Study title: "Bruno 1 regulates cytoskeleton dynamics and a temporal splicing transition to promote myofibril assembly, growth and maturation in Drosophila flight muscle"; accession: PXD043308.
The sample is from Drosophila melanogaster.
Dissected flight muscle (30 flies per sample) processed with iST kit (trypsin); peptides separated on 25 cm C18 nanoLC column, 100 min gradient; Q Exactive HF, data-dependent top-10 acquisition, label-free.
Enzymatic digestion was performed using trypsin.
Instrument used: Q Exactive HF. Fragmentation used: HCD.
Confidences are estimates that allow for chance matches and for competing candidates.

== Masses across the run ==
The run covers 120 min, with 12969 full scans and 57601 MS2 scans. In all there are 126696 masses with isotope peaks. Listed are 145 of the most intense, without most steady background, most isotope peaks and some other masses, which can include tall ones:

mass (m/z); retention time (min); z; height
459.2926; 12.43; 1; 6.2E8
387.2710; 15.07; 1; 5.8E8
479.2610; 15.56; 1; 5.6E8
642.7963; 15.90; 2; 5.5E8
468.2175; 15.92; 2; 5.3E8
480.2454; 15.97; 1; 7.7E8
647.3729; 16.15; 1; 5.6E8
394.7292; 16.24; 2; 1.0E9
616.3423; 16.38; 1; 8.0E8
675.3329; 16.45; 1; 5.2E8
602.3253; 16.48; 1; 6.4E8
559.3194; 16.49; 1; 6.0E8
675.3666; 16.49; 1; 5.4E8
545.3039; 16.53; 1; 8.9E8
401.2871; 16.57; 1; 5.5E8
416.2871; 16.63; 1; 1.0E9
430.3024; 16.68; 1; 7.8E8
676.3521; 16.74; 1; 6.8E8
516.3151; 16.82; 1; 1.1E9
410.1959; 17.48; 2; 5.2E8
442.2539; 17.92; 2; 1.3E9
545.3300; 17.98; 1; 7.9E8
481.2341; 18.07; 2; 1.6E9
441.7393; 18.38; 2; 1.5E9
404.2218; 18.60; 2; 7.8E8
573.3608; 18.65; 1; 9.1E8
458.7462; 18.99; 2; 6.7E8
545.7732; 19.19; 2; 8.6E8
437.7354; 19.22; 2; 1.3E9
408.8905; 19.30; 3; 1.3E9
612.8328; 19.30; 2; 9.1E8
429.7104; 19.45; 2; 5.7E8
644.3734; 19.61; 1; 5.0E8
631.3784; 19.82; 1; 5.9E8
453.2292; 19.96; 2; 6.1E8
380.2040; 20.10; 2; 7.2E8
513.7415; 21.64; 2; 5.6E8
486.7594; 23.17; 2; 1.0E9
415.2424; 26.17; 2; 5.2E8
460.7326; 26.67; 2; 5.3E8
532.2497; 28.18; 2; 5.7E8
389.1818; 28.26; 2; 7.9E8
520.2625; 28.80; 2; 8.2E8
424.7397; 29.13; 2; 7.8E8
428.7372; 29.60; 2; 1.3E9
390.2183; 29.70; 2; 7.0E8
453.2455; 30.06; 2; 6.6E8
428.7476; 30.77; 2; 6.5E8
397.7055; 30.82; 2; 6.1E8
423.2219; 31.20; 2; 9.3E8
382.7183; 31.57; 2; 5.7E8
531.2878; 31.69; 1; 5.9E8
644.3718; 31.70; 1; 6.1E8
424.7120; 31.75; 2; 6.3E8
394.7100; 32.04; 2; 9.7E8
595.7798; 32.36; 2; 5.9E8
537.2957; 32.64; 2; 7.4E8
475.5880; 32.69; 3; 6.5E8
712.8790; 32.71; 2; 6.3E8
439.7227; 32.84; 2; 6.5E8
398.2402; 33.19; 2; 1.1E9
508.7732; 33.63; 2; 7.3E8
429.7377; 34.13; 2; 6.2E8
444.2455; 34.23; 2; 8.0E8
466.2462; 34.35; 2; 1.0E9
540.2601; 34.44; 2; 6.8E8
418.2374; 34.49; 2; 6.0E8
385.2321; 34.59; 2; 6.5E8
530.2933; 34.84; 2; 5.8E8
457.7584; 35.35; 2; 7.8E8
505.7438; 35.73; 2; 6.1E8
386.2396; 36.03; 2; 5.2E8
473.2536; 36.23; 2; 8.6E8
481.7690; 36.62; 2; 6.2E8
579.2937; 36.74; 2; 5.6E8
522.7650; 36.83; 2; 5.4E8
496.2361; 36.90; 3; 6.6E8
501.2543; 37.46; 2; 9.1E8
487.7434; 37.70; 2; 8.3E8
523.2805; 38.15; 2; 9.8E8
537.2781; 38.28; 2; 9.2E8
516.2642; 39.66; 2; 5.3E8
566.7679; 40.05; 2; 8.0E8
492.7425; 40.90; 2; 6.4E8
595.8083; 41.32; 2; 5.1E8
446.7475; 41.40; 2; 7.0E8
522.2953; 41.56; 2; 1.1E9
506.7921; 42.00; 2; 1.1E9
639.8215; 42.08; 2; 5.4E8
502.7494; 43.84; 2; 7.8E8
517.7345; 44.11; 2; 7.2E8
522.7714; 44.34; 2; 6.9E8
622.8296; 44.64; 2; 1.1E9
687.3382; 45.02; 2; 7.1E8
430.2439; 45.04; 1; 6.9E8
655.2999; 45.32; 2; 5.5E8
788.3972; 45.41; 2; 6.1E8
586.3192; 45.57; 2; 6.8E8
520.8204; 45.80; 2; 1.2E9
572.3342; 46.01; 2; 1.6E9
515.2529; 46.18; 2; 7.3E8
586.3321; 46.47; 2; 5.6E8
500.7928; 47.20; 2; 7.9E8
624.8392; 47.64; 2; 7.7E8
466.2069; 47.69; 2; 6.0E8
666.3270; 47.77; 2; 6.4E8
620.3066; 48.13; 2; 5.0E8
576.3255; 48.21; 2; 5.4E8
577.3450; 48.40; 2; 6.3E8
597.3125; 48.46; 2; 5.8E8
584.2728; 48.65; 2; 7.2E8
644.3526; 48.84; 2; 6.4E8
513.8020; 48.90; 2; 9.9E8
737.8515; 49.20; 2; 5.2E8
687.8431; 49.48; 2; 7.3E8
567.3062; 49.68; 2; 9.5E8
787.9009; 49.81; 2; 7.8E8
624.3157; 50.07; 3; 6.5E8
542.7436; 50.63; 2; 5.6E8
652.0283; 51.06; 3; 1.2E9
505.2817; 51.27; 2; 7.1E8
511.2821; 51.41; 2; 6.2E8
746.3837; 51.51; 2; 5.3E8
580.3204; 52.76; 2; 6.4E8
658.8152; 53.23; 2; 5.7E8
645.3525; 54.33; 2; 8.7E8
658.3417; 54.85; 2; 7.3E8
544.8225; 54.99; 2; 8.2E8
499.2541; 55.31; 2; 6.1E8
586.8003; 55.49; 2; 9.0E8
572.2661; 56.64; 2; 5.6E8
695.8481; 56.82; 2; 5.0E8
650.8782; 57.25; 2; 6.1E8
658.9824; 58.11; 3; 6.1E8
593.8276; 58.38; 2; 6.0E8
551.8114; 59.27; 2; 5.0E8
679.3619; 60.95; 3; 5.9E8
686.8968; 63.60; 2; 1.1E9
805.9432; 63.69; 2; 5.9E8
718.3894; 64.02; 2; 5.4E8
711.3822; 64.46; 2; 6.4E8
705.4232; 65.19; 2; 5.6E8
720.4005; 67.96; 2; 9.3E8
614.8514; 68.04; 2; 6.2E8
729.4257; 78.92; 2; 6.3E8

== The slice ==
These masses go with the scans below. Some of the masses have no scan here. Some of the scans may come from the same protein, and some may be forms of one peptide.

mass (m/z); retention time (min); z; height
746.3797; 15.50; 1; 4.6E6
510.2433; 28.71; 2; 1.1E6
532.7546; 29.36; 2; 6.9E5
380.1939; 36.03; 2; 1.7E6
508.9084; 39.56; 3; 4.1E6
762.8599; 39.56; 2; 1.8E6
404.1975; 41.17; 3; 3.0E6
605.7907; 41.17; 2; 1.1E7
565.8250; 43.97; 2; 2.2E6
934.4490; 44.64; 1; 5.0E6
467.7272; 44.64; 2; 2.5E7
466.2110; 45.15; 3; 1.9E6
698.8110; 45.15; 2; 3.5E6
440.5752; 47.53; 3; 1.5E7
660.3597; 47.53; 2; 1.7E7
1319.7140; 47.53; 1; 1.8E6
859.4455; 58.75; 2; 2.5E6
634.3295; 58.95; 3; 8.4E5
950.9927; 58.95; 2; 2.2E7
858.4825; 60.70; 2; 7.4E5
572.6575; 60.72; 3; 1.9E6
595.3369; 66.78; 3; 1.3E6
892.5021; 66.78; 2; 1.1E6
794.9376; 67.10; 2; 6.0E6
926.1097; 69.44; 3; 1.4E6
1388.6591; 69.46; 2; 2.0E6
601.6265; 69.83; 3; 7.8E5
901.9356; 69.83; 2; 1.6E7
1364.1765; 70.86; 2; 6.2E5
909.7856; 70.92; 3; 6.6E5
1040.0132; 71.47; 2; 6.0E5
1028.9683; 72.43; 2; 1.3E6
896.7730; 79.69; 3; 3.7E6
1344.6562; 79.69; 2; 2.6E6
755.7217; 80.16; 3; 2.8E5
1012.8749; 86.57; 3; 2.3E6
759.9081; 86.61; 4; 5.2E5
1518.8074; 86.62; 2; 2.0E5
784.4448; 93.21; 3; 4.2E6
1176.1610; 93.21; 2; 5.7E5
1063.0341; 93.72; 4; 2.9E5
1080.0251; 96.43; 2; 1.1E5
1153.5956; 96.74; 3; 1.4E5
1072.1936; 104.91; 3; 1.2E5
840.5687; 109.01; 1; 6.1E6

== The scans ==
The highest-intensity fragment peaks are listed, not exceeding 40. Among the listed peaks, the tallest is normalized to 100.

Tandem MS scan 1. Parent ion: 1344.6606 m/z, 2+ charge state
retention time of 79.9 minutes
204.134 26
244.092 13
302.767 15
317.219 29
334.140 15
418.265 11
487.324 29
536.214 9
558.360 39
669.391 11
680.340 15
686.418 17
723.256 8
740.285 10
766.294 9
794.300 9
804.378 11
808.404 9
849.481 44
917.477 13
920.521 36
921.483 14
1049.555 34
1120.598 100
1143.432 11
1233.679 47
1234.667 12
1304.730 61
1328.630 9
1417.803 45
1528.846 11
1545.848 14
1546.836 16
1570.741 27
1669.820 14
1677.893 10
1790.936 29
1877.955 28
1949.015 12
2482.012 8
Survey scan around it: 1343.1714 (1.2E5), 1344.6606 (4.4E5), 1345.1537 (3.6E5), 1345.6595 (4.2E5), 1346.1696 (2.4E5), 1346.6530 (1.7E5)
Labelled peaks:
mz,ion
1120.598,y11
1304.730,y13
1233.679,y12
1417.803,y14
849.481,y8
558.360,y6
920.521,y9
1049.555,y10
317.219,y3
1790.936,y17
487.324,y5
1877.955,y18
204.134,y2
686.418,y7
334.140,b3
1545.848,y15
244.092,internal NE
1949.015,y19
1528.846,y15-NH3
669.391,y7-NH3
1143.432,b10
740.285,b6
794.300,b7-NH3
723.256,b6-NH3
Potential peptides:
1. GEFYNEASNMQLAIAEAYQAGLIGK (99%)
Protein: NADH dehydrogenase [ubiquinone] flavoprotein 1, mitochondrial (ND-51, Q9VMI3)

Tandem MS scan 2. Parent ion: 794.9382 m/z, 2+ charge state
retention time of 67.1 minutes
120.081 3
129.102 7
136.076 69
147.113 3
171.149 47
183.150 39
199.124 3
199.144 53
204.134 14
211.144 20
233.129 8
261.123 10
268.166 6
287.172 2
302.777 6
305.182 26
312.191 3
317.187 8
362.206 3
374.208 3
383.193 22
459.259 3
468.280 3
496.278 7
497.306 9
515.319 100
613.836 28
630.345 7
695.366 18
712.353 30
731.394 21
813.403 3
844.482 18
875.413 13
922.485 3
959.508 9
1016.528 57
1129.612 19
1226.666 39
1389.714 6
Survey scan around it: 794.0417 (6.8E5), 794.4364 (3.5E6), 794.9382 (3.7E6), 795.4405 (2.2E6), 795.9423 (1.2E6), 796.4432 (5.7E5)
Labelled peaks:
mz,ion
515.319,y5
136.076,immonium Y
1016.528,y10
199.144,b2
171.149,a2
183.150,internal PL-CO
1226.666,y12
613.836,y12²⁺
305.182,y3
383.193,internal PLGD
731.394,y7
211.144,internal PL
1129.612,y11
695.366,y13²⁺
844.482,y8
204.134,y2
261.123,internal YP
959.508,y9
497.306,y5-H2O
233.129,internal YP-CO
496.278,internal PLGDI
129.102,y1-H2O
630.345,y6
268.166,internal PLG
1389.714,y13
312.191,internal PLT
147.113,y1
362.206,b3
459.259,b4
374.208,internal YPL
287.172,y3-H2O
Potential peptides:
1. VVYPLGDITDPLTGK at M+1 (99%)
Protein: GEO07594p1 (mRpS17, Q9W199)

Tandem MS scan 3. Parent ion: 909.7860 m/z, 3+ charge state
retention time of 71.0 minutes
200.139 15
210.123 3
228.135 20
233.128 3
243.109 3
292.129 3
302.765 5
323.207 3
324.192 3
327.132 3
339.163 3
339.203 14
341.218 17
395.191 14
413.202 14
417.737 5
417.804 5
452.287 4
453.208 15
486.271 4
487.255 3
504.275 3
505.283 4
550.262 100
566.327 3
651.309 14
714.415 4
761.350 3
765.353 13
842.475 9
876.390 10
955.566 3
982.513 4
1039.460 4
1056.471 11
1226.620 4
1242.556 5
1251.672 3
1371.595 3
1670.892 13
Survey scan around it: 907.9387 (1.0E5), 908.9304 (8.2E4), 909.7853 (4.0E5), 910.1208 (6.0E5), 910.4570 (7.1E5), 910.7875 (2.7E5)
Labelled peaks:
mz,ion
550.262,y5
228.135,b2
341.218,b3
453.208,y4
200.139,a2
339.203,internal PIQ
395.191,internal PPAE
651.309,y6
765.353,y7
1056.471,y9
876.390,y8-NH3
842.475,b7
1242.556,y10
486.271,b4-H2O
452.287,internal PIQL
714.415,b6
1039.460,y9-NH3
292.129,internal YQ
1371.595,y11
487.255,b4-NH3
210.123,b2-H2O
243.109,internal QN
323.207,b3-H2O
566.327,internal PIQLN
504.275,b4
955.566,b8
324.192,b3-NH3
Potential peptides:
1. QVIYPIQLNSSIEWYQNTPPAEH (99%)
Protein: Cytochrome c oxidase subunit 1 (mt:CoI, P00399)

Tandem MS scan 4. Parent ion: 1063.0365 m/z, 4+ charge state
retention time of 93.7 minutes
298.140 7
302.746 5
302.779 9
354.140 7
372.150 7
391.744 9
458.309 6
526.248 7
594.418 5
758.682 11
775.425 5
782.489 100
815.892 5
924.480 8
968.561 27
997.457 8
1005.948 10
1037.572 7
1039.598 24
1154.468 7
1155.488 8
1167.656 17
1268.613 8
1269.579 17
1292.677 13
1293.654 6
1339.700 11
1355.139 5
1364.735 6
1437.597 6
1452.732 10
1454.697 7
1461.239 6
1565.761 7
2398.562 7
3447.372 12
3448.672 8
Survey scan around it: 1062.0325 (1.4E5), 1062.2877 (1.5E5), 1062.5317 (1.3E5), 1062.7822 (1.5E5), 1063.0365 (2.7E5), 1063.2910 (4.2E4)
Labelled peaks:
mz,ion
782.489,y7
968.561,y8
1039.598,y9
1167.656,y11
1339.700,y13
391.744,y7²⁺
298.140,internal PAE
526.248,internal PAEID
354.140,b4-H2O
372.150,b4
458.309,y4
Potential peptides:
1. GDAQPAEIDMLWEISKQIEGHTIC(cam)ALGDGAAWPVQGLIR at M+3 (60%)
Protein: NADH dehydrogenase [ubiquinone] flavoprotein 1, mitochondrial (ND-51, Q9VMI3), if the peptide is right

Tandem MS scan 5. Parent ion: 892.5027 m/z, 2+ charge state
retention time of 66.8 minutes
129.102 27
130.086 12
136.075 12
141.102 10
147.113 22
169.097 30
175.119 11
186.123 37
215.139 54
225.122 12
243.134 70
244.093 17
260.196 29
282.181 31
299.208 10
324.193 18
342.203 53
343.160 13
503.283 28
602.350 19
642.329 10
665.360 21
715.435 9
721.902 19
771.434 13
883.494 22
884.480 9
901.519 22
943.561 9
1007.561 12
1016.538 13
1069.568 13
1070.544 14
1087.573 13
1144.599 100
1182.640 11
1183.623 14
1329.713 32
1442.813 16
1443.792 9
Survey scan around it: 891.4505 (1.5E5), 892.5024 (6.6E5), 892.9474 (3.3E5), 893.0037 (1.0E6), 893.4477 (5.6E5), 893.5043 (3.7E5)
Labelled peaks:
mz,ion
1144.599,y10
243.134,b2
215.139,a2
342.203,b3
1329.713,y11
260.196,y2
503.283,y4
129.102,y1-H2O
883.494,b8
901.519,y7
147.113,y1
665.360,y11²⁺
721.902,y12²⁺
602.350,y5
324.193,b3-H2O
244.093,internal NE
1442.813,y12
1070.544,y9-NH3
1016.538,y8
1069.568,b9
771.434,y13²⁺
1087.573,y9
343.160,internal VNE
130.086,y1-NH3
225.122,b2-H2O
1182.640,b10
299.208,internal LK(cam)
715.435,y6
884.480,y7-NH3
Potential peptides:
1. EIVLK(cam)GADWIVNEIK (90%)
Protein: NADH dehydrogenase [ubiquinone] flavoprotein 1, mitochondrial (ND-51, Q9VMI3)

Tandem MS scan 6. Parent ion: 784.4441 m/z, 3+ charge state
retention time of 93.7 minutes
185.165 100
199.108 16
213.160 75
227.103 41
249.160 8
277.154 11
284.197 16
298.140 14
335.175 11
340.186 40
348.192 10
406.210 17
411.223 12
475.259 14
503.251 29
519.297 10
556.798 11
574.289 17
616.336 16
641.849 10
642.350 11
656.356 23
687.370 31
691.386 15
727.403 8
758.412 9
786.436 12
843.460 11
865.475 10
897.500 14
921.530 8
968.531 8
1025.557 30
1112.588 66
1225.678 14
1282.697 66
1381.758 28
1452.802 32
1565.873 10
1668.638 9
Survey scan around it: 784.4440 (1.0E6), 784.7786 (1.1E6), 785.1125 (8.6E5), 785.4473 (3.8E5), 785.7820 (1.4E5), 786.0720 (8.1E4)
Labelled peaks:
mz,ion
185.165,a2
213.160,b2
1112.588,y11
1282.697,y13
227.103,internal PE
340.186,internal PEL
1452.802,y15
687.370,internal PELYIA
1025.557,y10
503.251,internal PELY
1381.758,y14
656.356,y6
406.210,y4
616.336,internal PELYI
199.108,internal PE-CO
284.197,b3
691.386,y14²⁺
298.140,internal APE
1225.678,y12
897.500,y8
786.436,b7
411.223,internal APEL
642.350,y13²⁺ M+1
335.175,y3
277.154,internal LY
556.798,y11²⁺
348.192,internal YIA
519.297,y5
1565.873,y16
641.849,y13²⁺
249.160,internal LY-CO
968.531,y9
921.530,y18²⁺
Potential peptides:
1. IVAPELYIAVGISGAIQHLAGMK (99%)
Protein: LD07532p (wal, Q7KLW5)

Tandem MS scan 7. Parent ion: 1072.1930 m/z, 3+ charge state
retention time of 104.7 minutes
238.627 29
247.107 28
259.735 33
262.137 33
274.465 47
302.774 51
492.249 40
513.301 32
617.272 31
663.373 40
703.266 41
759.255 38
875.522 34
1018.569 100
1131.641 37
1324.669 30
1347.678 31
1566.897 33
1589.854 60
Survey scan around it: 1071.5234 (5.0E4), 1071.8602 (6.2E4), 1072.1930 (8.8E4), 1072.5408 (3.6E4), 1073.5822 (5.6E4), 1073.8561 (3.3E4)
Labelled peaks:
mz,ion
1018.569,y10
1589.854,y16
703.266,b6
492.249,y4
1131.641,y11
262.137,y2
Potential peptides:
1. NVC(cam)DDVIM(ox)DFDGLIAAQTSLGTAAIIVMDK at M+2 (60%)
Protein: NADH dehydrogenase [ubiquinone] flavoprotein 1, mitochondrial (ND-51, Q9VMI3), if the peptide is right

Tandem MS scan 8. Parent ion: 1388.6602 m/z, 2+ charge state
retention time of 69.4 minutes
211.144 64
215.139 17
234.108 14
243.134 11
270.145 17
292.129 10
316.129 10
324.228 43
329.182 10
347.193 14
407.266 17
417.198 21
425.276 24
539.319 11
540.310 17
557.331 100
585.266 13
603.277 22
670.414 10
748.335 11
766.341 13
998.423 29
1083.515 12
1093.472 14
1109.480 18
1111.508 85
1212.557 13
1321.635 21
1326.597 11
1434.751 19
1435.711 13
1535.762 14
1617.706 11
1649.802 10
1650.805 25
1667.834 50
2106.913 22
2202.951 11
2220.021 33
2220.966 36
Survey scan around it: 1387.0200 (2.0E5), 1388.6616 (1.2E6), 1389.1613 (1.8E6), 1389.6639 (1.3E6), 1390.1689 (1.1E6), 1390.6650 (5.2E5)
Labelled peaks:
mz,ion
557.331,y5
211.144,internal LP
1667.834,y15
324.228,internal LPL
1650.805,y15-NH3
425.276,internal PLLT
2106.913,b18
603.277,b5
417.198,b4
1109.480,b9
270.145,b3-H2O
215.139,internal LT
347.193,y3
234.108,y2
766.341,b6
585.266,b5-H2O
539.319,y5-H2O
243.134,internal IE
2202.951,b19-NH3
748.335,b6-H2O
670.414,y6
292.129,internal YQ
329.182,y3-H2O
316.129,internal EW
Potential peptides:
1. SSIEWYQNTPPAEHSYSELPLLTN (90%)
Protein: Cytochrome c oxidase subunit 1 (mt:CoI, P00399)

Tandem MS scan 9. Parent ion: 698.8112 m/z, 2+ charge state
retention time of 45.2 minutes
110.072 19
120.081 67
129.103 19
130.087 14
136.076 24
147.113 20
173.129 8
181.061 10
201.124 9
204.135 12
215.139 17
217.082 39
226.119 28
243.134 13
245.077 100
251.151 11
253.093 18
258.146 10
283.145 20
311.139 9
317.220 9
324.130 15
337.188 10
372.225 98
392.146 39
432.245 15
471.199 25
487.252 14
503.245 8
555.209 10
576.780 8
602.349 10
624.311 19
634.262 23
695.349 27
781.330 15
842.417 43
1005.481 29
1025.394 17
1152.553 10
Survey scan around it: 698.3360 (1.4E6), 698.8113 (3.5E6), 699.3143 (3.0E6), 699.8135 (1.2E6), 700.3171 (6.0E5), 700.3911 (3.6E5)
Labelled peaks:
mz,ion
245.077,b2
372.225,y3
120.081,immonium F
842.417,y7
217.082,a2
392.146,b3
1005.481,y8
226.119,internal PQ
695.349,y6
471.199,internal FAHD
136.076,immonium Y
147.113,y1
283.145,internal FY-CO
624.311,y5
129.103,y1-H2O
110.072,immonium H
253.093,internal HD
1025.394,b8
324.130,internal AHD
487.252,y4
130.087,y1-NH3
258.146,y2-NH3
555.209,b4
1152.553,y9
311.139,internal FY
503.245,y8²⁺
576.780,y9²⁺
Potential peptides:
1. DEFYFAHDPQK (99%)
Protein: GEO07594p1 (mRpS17, Q9W199)

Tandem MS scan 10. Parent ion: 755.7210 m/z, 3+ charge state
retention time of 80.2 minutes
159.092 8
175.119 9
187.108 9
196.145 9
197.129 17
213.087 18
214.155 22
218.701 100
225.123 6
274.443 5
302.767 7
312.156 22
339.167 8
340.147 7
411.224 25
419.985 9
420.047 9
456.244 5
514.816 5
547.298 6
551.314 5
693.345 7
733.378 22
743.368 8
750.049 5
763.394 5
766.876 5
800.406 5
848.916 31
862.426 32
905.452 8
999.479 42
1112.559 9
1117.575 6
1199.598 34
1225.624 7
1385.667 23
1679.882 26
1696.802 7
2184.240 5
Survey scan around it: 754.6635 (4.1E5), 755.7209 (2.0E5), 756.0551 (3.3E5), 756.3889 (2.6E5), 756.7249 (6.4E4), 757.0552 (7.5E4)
Labelled peaks:
mz,ion
999.479,y7
1199.598,y9
862.426,y6
848.916,y13²⁺
1385.667,y10
312.156,internal PDV
733.378,y5
214.155,a2
213.087,internal PD
175.119,y1
1112.559,y8
187.108,internal SV
339.167,b3-H2O
905.452,y14²⁺
159.092,immonium W
340.147,b3-NH3
693.345,y10²⁺
1696.802,y13
547.298,y4
225.123,b2-NH3
551.314,b5-H2O
766.876,b13²⁺
456.244,b4
750.049,precursor-NH3³⁺
763.394,b7-H2O
Potential peptides:
1. QLDVLPDVWSLHEWSVWR (99%)
Protein: GH04973p (Dmel\CG10194, Q9VIV6)

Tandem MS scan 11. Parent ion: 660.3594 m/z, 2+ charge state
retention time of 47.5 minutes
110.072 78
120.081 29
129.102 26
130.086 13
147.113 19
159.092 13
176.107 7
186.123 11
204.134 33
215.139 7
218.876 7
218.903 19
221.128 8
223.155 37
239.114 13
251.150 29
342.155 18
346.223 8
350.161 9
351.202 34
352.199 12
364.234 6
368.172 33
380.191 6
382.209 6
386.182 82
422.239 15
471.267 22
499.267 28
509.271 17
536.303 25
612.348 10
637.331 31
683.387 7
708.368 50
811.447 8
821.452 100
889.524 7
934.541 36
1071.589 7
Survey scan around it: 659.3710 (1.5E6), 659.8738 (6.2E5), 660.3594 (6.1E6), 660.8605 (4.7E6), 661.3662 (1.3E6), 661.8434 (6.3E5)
Labelled peaks:
mz,ion
821.452,y9
386.182,b3
110.072,immonium H
708.368,y8
223.155,internal HI-CO
934.541,y10
351.202,y3
368.172,b3-H2O
204.134,y2
637.331,y7
251.150,internal HI
120.081,immonium F
499.267,b4
129.102,y1-H2O
536.303,y11²⁺
147.113,y1
509.271,y5
422.239,y4
130.086,y1-NH3
239.114,internal TH
352.199,internal THI
186.123,y2-H2O
612.348,b5
221.128,a2
811.447,b8
1071.589,y11
683.387,b6
364.234,internal HIL
Potential peptides:
1. FTHILAGASAFGK (99%)
Protein: LD07532p (wal, Q7KLW5)

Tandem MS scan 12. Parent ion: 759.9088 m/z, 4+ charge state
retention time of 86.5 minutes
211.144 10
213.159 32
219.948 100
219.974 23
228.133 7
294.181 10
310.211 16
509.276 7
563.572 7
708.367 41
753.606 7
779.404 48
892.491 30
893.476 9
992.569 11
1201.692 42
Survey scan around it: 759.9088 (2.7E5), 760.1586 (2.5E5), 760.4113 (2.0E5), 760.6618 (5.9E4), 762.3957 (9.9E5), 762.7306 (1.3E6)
Labelled peaks:
mz,ion
779.404,y7
1201.692,y11
708.367,y6
213.159,b2
892.491,y8
310.211,internal PLV
294.181,y2
211.144,internal PL
509.276,y4
Potential peptides:
1. VLVAENAAFNGFTAESLTPLVLAAQSQFK (90%)
Protein: LD07532p (wal, Q7KLW5)

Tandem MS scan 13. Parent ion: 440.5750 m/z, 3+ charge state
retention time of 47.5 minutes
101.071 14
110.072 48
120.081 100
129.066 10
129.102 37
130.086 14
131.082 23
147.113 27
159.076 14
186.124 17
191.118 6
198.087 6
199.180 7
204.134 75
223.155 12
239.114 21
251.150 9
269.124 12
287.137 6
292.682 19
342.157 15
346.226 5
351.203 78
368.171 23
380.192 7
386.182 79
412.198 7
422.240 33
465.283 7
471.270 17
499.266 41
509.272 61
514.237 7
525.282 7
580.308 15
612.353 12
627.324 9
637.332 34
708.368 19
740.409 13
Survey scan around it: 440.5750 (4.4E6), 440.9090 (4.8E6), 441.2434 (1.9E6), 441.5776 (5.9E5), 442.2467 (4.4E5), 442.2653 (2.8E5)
The same neutral mass as scan 11, at another charge and at about the same time. Shared peaks include that scan's b5, y1, y2, y3, y4, y5, y7 and y8.
Labelled peaks:
mz,ion
120.081,immonium F
386.182,b3
351.203,y3
204.134,y2
509.272,y5
110.072,immonium H
499.266,b4
129.102,y1-H2O
637.332,y7
422.240,y4
147.113,y1
368.171,b3-H2O
131.082,internal AS-CO
239.114,internal TH
708.368,y8
471.270,a4
186.124,y2-H2O
580.308,y6
159.076,internal AS
101.071,internal AG-CO
130.086,y1-NH3
740.409,b7
612.353,b5
223.155,internal HI-CO
129.066,internal AG
251.150,internal HI
465.283,internal THIL
287.137,internal AGAS
Potential peptides:
1. FTHILAGASAFGK (99%)
Protein: LD07532p (wal, Q7KLW5)

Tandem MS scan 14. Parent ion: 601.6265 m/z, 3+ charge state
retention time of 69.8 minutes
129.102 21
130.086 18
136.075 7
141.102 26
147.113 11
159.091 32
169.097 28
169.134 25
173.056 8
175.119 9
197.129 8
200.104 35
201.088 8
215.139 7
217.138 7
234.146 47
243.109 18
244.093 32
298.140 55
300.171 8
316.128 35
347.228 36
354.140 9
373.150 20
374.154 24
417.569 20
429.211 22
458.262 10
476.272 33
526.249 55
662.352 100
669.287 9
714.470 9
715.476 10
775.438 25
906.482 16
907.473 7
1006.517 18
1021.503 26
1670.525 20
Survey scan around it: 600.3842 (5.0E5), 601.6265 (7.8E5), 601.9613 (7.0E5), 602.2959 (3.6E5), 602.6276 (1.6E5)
Labelled peaks:
mz,ion
662.352,y5
298.140,internal PAE
526.249,internal PAEID
234.146,y2
347.228,y3
200.104,internal AQ
316.128,internal WE
476.272,y4
244.093,b3
159.091,immonium W
169.097,internal PA
1021.503,y8
141.102,internal PA-CO
775.438,y6
429.211,internal LWE
129.102,y1-H2O
130.086,y1-NH3
906.482,y7
147.113,y1
458.262,y4-H2O
354.140,b4-H2O
669.287,b7
173.056,b2
201.088,internal AE
300.171,internal LW
Potential peptides:
1. GDAQPAEIDMLWEISK (99%)
Protein: NADH dehydrogenase [ubiquinone] flavoprotein 1, mitochondrial (ND-51, Q9VMI3)

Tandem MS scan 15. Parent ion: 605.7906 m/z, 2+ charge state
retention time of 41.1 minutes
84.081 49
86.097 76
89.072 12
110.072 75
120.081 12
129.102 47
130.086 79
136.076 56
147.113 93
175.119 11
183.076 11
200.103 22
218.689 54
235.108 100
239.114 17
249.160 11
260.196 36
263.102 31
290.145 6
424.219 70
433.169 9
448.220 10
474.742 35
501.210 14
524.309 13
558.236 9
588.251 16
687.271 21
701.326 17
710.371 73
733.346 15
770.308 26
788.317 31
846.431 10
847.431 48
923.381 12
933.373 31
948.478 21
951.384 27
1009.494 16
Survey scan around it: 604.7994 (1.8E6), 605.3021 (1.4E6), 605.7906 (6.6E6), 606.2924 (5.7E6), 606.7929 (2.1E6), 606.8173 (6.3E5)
Labelled peaks:
mz,ion
235.108,a2
147.113,y1
130.086,y1-NH3
86.097,immonium L/I
110.072,immonium H
710.371,y6
424.219,y7²⁺
136.076,immonium Y
84.081,immonium K-NH3
847.431,y7
129.102,y1-H2O
260.196,y2
474.742,y8²⁺
263.102,b2
933.373,b8-H2O
788.317,b7
951.384,b8
770.308,b7-H2O
687.271,b6
948.478,y8
239.114,internal TH
501.210,b4
524.309,y4
120.081,immonium F
558.236,b5
Potential peptides:
1. DFTHGETYIK (99%)
Protein: GEO07594p1 (mRpS17, Q9W199)

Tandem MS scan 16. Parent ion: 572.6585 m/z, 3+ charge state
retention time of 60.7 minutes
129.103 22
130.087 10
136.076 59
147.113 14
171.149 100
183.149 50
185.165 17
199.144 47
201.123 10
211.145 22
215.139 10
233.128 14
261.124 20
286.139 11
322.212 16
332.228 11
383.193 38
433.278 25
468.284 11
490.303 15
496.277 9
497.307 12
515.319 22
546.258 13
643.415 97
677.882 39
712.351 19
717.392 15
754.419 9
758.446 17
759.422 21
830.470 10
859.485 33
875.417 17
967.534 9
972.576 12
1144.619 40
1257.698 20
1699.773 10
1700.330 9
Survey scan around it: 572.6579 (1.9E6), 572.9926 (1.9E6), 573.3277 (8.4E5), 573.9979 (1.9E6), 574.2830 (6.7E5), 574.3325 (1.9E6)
Labelled peaks:
mz,ion
171.149,a2
643.415,y6
136.076,immonium Y
183.149,internal PL-CO
199.144,b2
1144.619,y11
677.882,y13²⁺
383.193,internal PLGD
859.485,y8
433.278,y4
211.145,internal PL
129.103,y1-H2O
759.422,y14²⁺
1257.698,y12
261.124,internal YP
758.446,y7
322.212,y6²⁺
147.113,y1
233.128,internal YP-CO
972.576,y9
497.307,internal PLTGK
332.228,y3
286.139,internal LGD
130.087,y1-NH3
215.139,internal IT
496.277,internal PLGDI
Potential peptides:
1. VVYPLGDITDPLTGKK (99%)
Protein: GEO07594p1 (mRpS17, Q9W199)

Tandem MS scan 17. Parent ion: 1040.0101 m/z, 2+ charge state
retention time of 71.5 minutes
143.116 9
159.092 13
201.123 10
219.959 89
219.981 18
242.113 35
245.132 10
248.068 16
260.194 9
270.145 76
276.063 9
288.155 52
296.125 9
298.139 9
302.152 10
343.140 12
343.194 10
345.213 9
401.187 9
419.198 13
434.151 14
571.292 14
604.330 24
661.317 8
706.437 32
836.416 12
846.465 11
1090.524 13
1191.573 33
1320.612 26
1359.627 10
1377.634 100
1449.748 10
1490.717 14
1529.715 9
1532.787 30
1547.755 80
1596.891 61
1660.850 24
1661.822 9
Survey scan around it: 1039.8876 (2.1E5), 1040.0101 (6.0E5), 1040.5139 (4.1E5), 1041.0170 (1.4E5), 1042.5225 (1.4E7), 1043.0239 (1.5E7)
Labelled peaks:
mz,ion
1377.634,y12
1547.755,y14
270.145,b3-H2O
288.155,b3
1191.573,y10
1320.612,y11
604.330,y5
571.292,b6-H2O
1490.717,y13
1090.524,y9
419.198,b4
846.465,y7
201.123,internal SI
302.152,internal MLG
1359.627,y12-H2O
245.132,internal IM
260.194,y2
401.187,b4-H2O
1529.715,y14-H2O
Potential peptides:
1. SSIMLGLGETDEEIENTLK (99%)
Protein: Lipoyl synthase, mitochondrial (Las, Q7JQW6)

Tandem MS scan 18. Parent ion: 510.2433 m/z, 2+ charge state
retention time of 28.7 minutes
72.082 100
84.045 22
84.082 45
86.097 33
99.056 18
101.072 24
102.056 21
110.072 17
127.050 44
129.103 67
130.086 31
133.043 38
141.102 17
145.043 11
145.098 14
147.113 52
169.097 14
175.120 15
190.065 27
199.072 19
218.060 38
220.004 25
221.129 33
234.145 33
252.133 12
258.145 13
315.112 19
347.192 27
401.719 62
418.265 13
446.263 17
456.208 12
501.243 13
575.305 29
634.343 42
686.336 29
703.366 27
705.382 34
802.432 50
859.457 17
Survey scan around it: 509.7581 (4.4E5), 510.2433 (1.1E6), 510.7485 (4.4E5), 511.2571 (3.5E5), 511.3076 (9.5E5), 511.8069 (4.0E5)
Labelled peaks:
mz,ion
129.103,y1-H2O
401.719,y8²⁺
147.113,y1
802.432,y8
84.082,immonium K-NH3
634.343,y6
218.060,b2
133.043,a1
705.382,y7
234.145,y2
86.097,immonium L/I
130.086,y1-NH3
190.065,a2
84.045,immonium E-H2O
102.056,immonium E
315.112,b3
859.457,y9
141.102,internal PA-CO
169.097,internal PA
418.265,y4
501.243,precursor-H2O²⁺
456.208,internal PASEA
Potential peptides:
1. C(cam)GPASEALSK (99%)
Protein: LD07532p (wal, Q7KLW5)

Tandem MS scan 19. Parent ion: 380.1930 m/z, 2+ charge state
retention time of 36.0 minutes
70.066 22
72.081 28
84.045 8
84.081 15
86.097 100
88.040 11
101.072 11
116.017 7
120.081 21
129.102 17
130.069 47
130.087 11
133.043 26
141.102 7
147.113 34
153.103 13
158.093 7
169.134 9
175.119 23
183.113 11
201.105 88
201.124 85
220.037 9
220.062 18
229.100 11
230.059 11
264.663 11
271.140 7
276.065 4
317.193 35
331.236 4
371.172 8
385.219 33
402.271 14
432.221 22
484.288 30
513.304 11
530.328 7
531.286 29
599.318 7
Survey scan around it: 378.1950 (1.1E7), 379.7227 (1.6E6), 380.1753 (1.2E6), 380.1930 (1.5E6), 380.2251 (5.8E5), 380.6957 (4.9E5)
Labelled peaks: nothing assigned
Potential peptides: no reliable match

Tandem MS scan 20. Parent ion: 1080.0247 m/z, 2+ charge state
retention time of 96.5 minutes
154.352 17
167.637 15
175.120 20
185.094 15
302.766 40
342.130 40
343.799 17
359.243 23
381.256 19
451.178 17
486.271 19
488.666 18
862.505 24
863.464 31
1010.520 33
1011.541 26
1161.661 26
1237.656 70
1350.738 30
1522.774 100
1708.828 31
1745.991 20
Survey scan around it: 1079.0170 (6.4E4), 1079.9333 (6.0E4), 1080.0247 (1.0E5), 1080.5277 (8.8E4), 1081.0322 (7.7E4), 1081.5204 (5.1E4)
Labelled peaks:
mz,ion
1522.774,y13
1237.656,y10
1010.520,y8
863.464,y7
1350.738,y11
359.243,y3
175.120,y1
451.178,b4
Potential peptides:
1. EGYTWGDINLFELFDALR (90%)
Protein: L-2-hydroxyglutarate dehydrogenase, mitochondrial (L2HGDH, Q9VJ28)

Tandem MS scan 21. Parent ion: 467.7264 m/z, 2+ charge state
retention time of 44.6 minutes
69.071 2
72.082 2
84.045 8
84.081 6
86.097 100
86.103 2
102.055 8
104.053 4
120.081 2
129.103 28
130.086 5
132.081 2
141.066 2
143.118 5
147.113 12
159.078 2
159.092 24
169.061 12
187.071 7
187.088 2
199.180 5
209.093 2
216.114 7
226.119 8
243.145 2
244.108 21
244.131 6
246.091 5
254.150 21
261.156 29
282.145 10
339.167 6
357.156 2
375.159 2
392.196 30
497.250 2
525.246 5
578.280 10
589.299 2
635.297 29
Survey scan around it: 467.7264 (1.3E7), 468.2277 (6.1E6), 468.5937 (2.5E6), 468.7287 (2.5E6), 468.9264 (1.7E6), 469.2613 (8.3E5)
Labelled peaks:
mz,ion
86.097,immonium L/I
392.196,y3
261.156,y2
635.297,y5
129.103,y1-H2O
159.092,immonium W
244.108,internal GW
147.113,y1
169.061,b2-H2O
282.145,b3-H2O
578.280,y4
84.045,immonium E-H2O
102.055,a1
216.114,internal GW-CO
187.071,b2
84.081,immonium K-NH3
339.167,b4-H2O
244.131,y2-NH3
525.246,b5-H2O
130.086,y1-NH3
246.091,internal MN
104.053,immonium M
243.145,y2-H2O
159.078,a2
Potential peptides:
1. EGIGWMNK (99%)
Protein: NADH dehydrogenase [ubiquinone] flavoprotein 1, mitochondrial (ND-51, Q9VMI3)

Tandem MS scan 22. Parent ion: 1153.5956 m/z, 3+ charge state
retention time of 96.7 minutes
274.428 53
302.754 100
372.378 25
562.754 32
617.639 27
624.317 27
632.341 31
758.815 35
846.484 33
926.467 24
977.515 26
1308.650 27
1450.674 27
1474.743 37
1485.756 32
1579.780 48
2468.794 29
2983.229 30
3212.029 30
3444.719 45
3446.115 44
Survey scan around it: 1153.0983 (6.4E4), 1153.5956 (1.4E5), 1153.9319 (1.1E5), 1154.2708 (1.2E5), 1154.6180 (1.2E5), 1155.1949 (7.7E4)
Labelled peaks: nothing assigned
Potential peptides: not identified

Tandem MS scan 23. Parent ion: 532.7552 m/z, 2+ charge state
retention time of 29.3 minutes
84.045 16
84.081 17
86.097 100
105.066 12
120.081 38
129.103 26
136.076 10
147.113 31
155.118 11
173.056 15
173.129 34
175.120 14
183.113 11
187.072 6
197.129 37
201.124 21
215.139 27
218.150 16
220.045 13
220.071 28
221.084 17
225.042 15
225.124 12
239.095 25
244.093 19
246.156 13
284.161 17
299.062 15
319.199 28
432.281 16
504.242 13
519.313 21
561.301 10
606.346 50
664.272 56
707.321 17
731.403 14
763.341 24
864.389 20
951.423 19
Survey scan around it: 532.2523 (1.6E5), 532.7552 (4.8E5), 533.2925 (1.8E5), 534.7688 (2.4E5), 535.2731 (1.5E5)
Labelled peaks:
mz,ion
86.097,immonium L/I
664.272,y5
173.129,a2
763.341,y6
201.124,b2
864.389,y7
951.423,y8
284.161,b3-H2O
84.045,immonium E-H2O
175.120,y1
246.156,y2
504.242,y4
183.113,b2-H2O
Potential peptides:
1. LSTVC(cam)EEAR (99%)
Protein: Lipoyl synthase, mitochondrial (Las, Q7JQW6)

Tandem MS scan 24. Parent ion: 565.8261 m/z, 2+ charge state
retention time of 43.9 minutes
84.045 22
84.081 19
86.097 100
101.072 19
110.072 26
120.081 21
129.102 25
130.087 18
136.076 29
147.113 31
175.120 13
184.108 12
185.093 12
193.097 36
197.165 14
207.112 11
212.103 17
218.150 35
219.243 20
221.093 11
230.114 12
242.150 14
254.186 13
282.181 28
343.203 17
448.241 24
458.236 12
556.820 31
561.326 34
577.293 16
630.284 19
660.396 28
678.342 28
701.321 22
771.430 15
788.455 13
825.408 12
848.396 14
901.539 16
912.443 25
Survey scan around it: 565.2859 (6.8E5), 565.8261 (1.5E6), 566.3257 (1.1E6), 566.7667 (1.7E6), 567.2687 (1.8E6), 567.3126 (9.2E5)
Labelled peaks:
mz,ion
86.097,immonium L/I
218.150,y2
561.326,y5
147.113,y1
556.820,precursor-H2O²⁺
660.396,y6
129.102,y1-H2O
448.241,y4
84.045,immonium E-H2O
101.072,a1
84.081,immonium K-NH3
130.087,y1-NH3
343.203,b3
212.103,b2-H2O
901.539,y8
771.430,y7-NH3
242.150,internal LQ
788.455,y7
230.114,b2
Potential peptides:
1. QTLQVLTEAK (99%)
Protein: Lipoyl synthase, mitochondrial (Las, Q7JQW6)

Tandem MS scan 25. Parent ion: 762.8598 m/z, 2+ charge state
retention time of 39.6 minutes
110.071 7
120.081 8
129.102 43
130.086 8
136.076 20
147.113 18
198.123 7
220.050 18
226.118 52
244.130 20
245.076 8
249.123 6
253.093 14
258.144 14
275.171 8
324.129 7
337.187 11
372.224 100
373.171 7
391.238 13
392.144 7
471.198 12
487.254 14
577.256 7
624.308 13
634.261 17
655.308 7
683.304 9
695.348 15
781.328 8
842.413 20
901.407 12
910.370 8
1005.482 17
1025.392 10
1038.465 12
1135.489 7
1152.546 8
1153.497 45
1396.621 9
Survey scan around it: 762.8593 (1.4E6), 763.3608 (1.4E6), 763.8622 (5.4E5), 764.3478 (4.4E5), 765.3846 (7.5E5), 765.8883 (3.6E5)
Relative to scan 9, the neutral mass is about 128.10 Da heavier. Recurring here: that scan's y1, y3, y4, y5, y6, y7, y8 and y9. Moved by the same mass: that scan's b2 to 373.171 (b3 here), b4 to 683.304 (b5 here), b8 to 1153.497 (b9 here).
Labelled peaks:
mz,ion
372.224,y3
226.118,b2-H2O
1153.497,b9
129.102,y1-H2O
244.130,b2
136.076,immonium Y
842.413,y7
147.113,y1
1005.482,y8
695.348,y6
487.254,y4
253.093,internal HD
258.144,y2-NH3
624.308,y5
901.407,b7
471.198,internal FAHD
1038.465,b8
683.304,b5
1396.621,y11
130.086,y1-NH3
245.076,internal DE
275.171,y2
120.081,immonium F
1152.546,y9
324.129,internal AHD
392.144,internal DEF
110.071,immonium H
655.308,a5
577.256,b9²⁺
373.171,b3
1135.489,b9-H2O
Potential peptides:
1. KDEFYFAHDPQK (99%)
Protein: GEO07594p1 (mRpS17, Q9W199)

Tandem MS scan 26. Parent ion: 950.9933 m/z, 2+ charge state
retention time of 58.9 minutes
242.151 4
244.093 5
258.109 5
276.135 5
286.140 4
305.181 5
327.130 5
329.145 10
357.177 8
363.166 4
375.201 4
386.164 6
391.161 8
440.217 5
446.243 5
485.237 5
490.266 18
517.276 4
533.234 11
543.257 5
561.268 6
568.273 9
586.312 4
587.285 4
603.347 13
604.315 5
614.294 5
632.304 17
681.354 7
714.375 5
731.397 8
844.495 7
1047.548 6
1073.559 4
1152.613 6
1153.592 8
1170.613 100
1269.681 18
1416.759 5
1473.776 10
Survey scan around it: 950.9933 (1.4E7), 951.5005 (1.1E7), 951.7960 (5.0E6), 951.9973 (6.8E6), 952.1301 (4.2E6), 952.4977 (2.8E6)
Labelled peaks:
mz,ion
1170.613,y11
490.266,y5
1269.681,y12
632.304,b7
603.347,y6
1473.776,y14
568.273,internal PNDLQ
1153.592,y11-NH3
731.397,y7
391.161,internal DAGF
357.177,b4
844.495,y8
681.354,internal PNDLQI
1152.613,y11-H2O
485.237,b6
305.181,y3
614.294,b7-H2O
714.375,y7-NH3
327.130,internal PND
1416.759,y13
244.093,internal DAG
276.135,internal AGF
440.217,internal PNDL
586.312,y6-NH3
286.140,internal AVD
375.201,internal AGFV
1073.559,y10
242.151,b3
Potential peptides:
1. AAVDAGFVPNDLQIGQTGK (99%)
Protein: LD07532p (wal, Q7KLW5)

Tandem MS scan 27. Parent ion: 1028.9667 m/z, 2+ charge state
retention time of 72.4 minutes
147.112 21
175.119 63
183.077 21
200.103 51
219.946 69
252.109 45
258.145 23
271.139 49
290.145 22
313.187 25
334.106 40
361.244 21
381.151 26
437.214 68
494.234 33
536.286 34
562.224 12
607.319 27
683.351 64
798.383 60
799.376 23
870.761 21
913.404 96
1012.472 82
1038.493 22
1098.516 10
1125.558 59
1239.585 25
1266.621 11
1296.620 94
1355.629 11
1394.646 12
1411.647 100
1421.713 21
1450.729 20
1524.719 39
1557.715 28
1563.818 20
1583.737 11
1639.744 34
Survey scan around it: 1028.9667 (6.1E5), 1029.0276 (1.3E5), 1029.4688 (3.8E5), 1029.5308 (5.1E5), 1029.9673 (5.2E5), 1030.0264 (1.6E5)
Labelled peaks:
mz,ion
1411.647,y12
913.404,y7
1296.620,y11
1012.472,y8
437.214,y3
683.351,y5
175.119,y1
798.383,y6
1125.558,y9
200.103,b2
271.139,b3
334.106,internal AM(ox)D
1524.719,y13
536.286,y4
1639.744,y14
290.145,y2
183.077,b2-NH3
Potential peptides:
1. AQAM(ox)DLDGNLVDDFVFDR (99%)
Protein: L-2-hydroxyglutarate dehydrogenase, mitochondrial (L2HGDH, Q9VJ28)
Likely also present: HNEIITDFQEQVEILTK [z=2] - y1 147.112, b2 252.109, y3 361.244, b3 381.151, b4 494.234, b5 607.319, b9 1098.516, b11 1355.629, y13 1563.818, b13 1583.737

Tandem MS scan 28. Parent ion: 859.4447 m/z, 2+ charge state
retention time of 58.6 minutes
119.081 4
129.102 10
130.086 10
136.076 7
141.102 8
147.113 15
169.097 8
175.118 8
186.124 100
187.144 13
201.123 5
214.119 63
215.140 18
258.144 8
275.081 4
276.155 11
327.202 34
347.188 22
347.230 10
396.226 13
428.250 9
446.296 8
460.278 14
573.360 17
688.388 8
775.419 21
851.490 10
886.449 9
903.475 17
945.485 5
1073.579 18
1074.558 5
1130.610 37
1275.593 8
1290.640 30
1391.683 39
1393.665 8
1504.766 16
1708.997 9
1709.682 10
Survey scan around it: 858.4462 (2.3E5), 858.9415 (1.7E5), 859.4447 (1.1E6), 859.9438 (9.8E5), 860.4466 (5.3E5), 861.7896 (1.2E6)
Labelled peaks:
mz,ion
186.124,a2
214.119,b2
1391.683,y13
1130.610,y11
327.202,b3
1290.640,y12
347.188,y3
775.419,y7
1073.579,y10
215.140,internal LT
903.475,y8
573.360,y5
1504.766,y14
147.113,y1
460.278,y4
187.144,internal LT-CO
276.155,y2
130.086,y1-NH3
129.102,y1-H2O
428.250,b4
886.449,y8-NH3
258.144,y2-H2O
688.388,y6
275.081,internal C(cam)GG
Potential peptides:
1. NVLTC(cam)GGLQSDLLAEK (99%)
Protein: L-2-hydroxyglutarate dehydrogenase, mitochondrial (L2HGDH, Q9VJ28)

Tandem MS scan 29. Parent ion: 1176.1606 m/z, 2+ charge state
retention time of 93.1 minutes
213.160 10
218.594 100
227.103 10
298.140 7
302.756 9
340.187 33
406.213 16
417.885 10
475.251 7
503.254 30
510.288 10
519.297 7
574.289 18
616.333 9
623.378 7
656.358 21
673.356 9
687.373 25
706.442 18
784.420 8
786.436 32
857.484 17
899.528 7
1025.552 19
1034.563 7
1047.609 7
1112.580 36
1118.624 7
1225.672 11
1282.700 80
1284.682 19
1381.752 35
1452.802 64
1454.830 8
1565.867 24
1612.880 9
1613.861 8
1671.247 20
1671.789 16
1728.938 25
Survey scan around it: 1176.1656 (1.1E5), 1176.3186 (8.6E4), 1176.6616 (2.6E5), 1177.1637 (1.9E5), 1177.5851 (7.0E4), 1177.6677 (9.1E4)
The same neutral mass as scan 6, in a different charge state. The peaks in common include scan 6's y6, y10, y11, y12, y13, y14, y15 and y16.
Labelled peaks:
mz,ion
1282.700,y13
1452.802,y15
1112.580,y11
1381.752,y14
340.187,internal PEL
786.436,b7
503.254,internal PELY
1728.938,y17
687.373,internal PELYIA
1565.867,y16
656.358,y6
1025.552,y10
406.213,y4
1225.672,y12
213.160,b2
227.103,internal PE
510.288,b5
616.333,internal PELYI
784.420,y7
1454.830,b15
519.297,y5
623.378,b6
899.528,b8
298.140,internal APE
1034.563,y20²⁺
Potential peptides:
1. IVAPELYIAVGISGAIQHLAGMK (99%)
Protein: LD07532p (wal, Q7KLW5)

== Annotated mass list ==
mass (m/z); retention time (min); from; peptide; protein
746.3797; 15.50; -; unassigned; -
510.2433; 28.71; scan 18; C(cam)GPASEALSK; wal
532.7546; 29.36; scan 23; LSTVC(cam)EEAR; Las
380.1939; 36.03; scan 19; unassigned; -
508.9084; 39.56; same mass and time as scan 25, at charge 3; KDEFYFAHDPQK; mRpS17
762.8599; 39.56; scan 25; KDEFYFAHDPQK; mRpS17
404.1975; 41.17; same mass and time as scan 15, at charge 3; DFTHGETYIK; mRpS17
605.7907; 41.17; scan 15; DFTHGETYIK; mRpS17
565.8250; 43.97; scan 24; QTLQVLTEAK; Las
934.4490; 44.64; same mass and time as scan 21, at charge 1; EGIGWMNK; ND-51
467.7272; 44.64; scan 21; EGIGWMNK; ND-51
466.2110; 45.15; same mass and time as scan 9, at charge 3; DEFYFAHDPQK; mRpS17
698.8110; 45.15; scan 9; DEFYFAHDPQK; mRpS17
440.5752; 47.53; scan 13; FTHILAGASAFGK; wal
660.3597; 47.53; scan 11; FTHILAGASAFGK; wal
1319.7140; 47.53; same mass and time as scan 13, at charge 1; FTHILAGASAFGK; wal
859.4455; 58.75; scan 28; NVLTC(cam)GGLQSDLLAEK; L2HGDH
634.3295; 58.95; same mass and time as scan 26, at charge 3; AAVDAGFVPNDLQIGQTGK; wal
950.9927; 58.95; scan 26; AAVDAGFVPNDLQIGQTGK; wal
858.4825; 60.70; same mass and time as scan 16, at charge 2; VVYPLGDITDPLTGKK; mRpS17
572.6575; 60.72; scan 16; VVYPLGDITDPLTGKK; mRpS17
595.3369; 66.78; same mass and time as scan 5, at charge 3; EIVLK(cam)GADWIVNEIK; ND-51
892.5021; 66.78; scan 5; EIVLK(cam)GADWIVNEIK; ND-51
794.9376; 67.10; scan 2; VVYPLGDITDPLTGK at M+1; mRpS17
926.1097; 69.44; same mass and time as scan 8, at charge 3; SSIEWYQNTPPAEHSYSELPLLTN; mt:CoI
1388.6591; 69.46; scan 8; SSIEWYQNTPPAEHSYSELPLLTN; mt:CoI
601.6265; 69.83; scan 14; GDAQPAEIDMLWEISK; ND-51
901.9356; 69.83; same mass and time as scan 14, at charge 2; GDAQPAEIDMLWEISK; ND-51
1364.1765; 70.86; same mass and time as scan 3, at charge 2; QVIYPIQLNSSIEWYQNTPPAEH; mt:CoI
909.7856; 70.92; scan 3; QVIYPIQLNSSIEWYQNTPPAEH; mt:CoI
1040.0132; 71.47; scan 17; SSIMLGLGETDEEIENTLK; Las
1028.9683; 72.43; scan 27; AQAM(ox)DLDGNLVDDFVFDR; L2HGDH
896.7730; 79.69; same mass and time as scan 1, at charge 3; GEFYNEASNMQLAIAEAYQAGLIGK; ND-51
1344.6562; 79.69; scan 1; GEFYNEASNMQLAIAEAYQAGLIGK; ND-51
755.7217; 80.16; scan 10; QLDVLPDVWSLHEWSVWR; GH04973p (Q9VIV6)
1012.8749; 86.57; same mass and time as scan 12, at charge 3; VLVAENAAFNGFTAESLTPLVLAAQSQFK; wal
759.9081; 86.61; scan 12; VLVAENAAFNGFTAESLTPLVLAAQSQFK; wal
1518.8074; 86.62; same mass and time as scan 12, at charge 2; VLVAENAAFNGFTAESLTPLVLAAQSQFK; wal
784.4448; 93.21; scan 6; IVAPELYIAVGISGAIQHLAGMK; wal
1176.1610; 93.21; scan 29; IVAPELYIAVGISGAIQHLAGMK; wal
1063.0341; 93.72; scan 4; GDAQPAEIDMLWEISKQIEGHTIC(cam)ALGDGAAWPVQGLIR at M+3 (uncertain); ND-51, if the peptide is right
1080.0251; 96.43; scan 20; EGYTWGDINLFELFDALR; L2HGDH
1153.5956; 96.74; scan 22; unassigned; -
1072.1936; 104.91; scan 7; NVC(cam)DDVIM(ox)DFDGLIAAQTSLGTAAIIVMDK at M+2 (uncertain); ND-51, if the peptide is right
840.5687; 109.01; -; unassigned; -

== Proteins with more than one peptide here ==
- Scans 1, 5, 14 and 21: 4 peptides of NADH dehydrogenase [ubiquinone] flavoprotein 1, mitochondrial (ND-51, Q9VMI3). These scans cover residues 82-96, 175-199, 402-409 and 417-432 of its 474 residues. Scans 4 and 7 may belong here too.
- Scans 2, 9, 15, 16 and 25: 5 peptides of GEO07594p1 (mRpS17, Q9W199). These scans cover residues 40-51, 79-94 and 134-143 of its 155 residues.
- Scans 3 and 8: 2 peptides of Cytochrome c oxidase subunit 1 (mt:CoI, P00399). These scans cover residues 479-511 of its 511 residues.
- Scans 6, 11, 12, 13, 18, 26 and 29: 5 peptides of LD07532p (wal, Q7KLW5). These scans cover residues 69-78, 85-126 and 260-301 of its 340 residues.
- Scans 17, 23 and 24: 3 peptides of Lipoyl synthase, mitochondrial (Las, Q7JQW6). These scans cover residues 99-107, 254-263 and 273-291 of its 377 residues.
- Scans 20, 27 and 28: 3 peptides of L-2-hydroxyglutarate dehydrogenase, mitochondrial (L2HGDH, Q9VJ28). These scans cover residues 242-257, 324-341 and 394-411 of its 455 residues.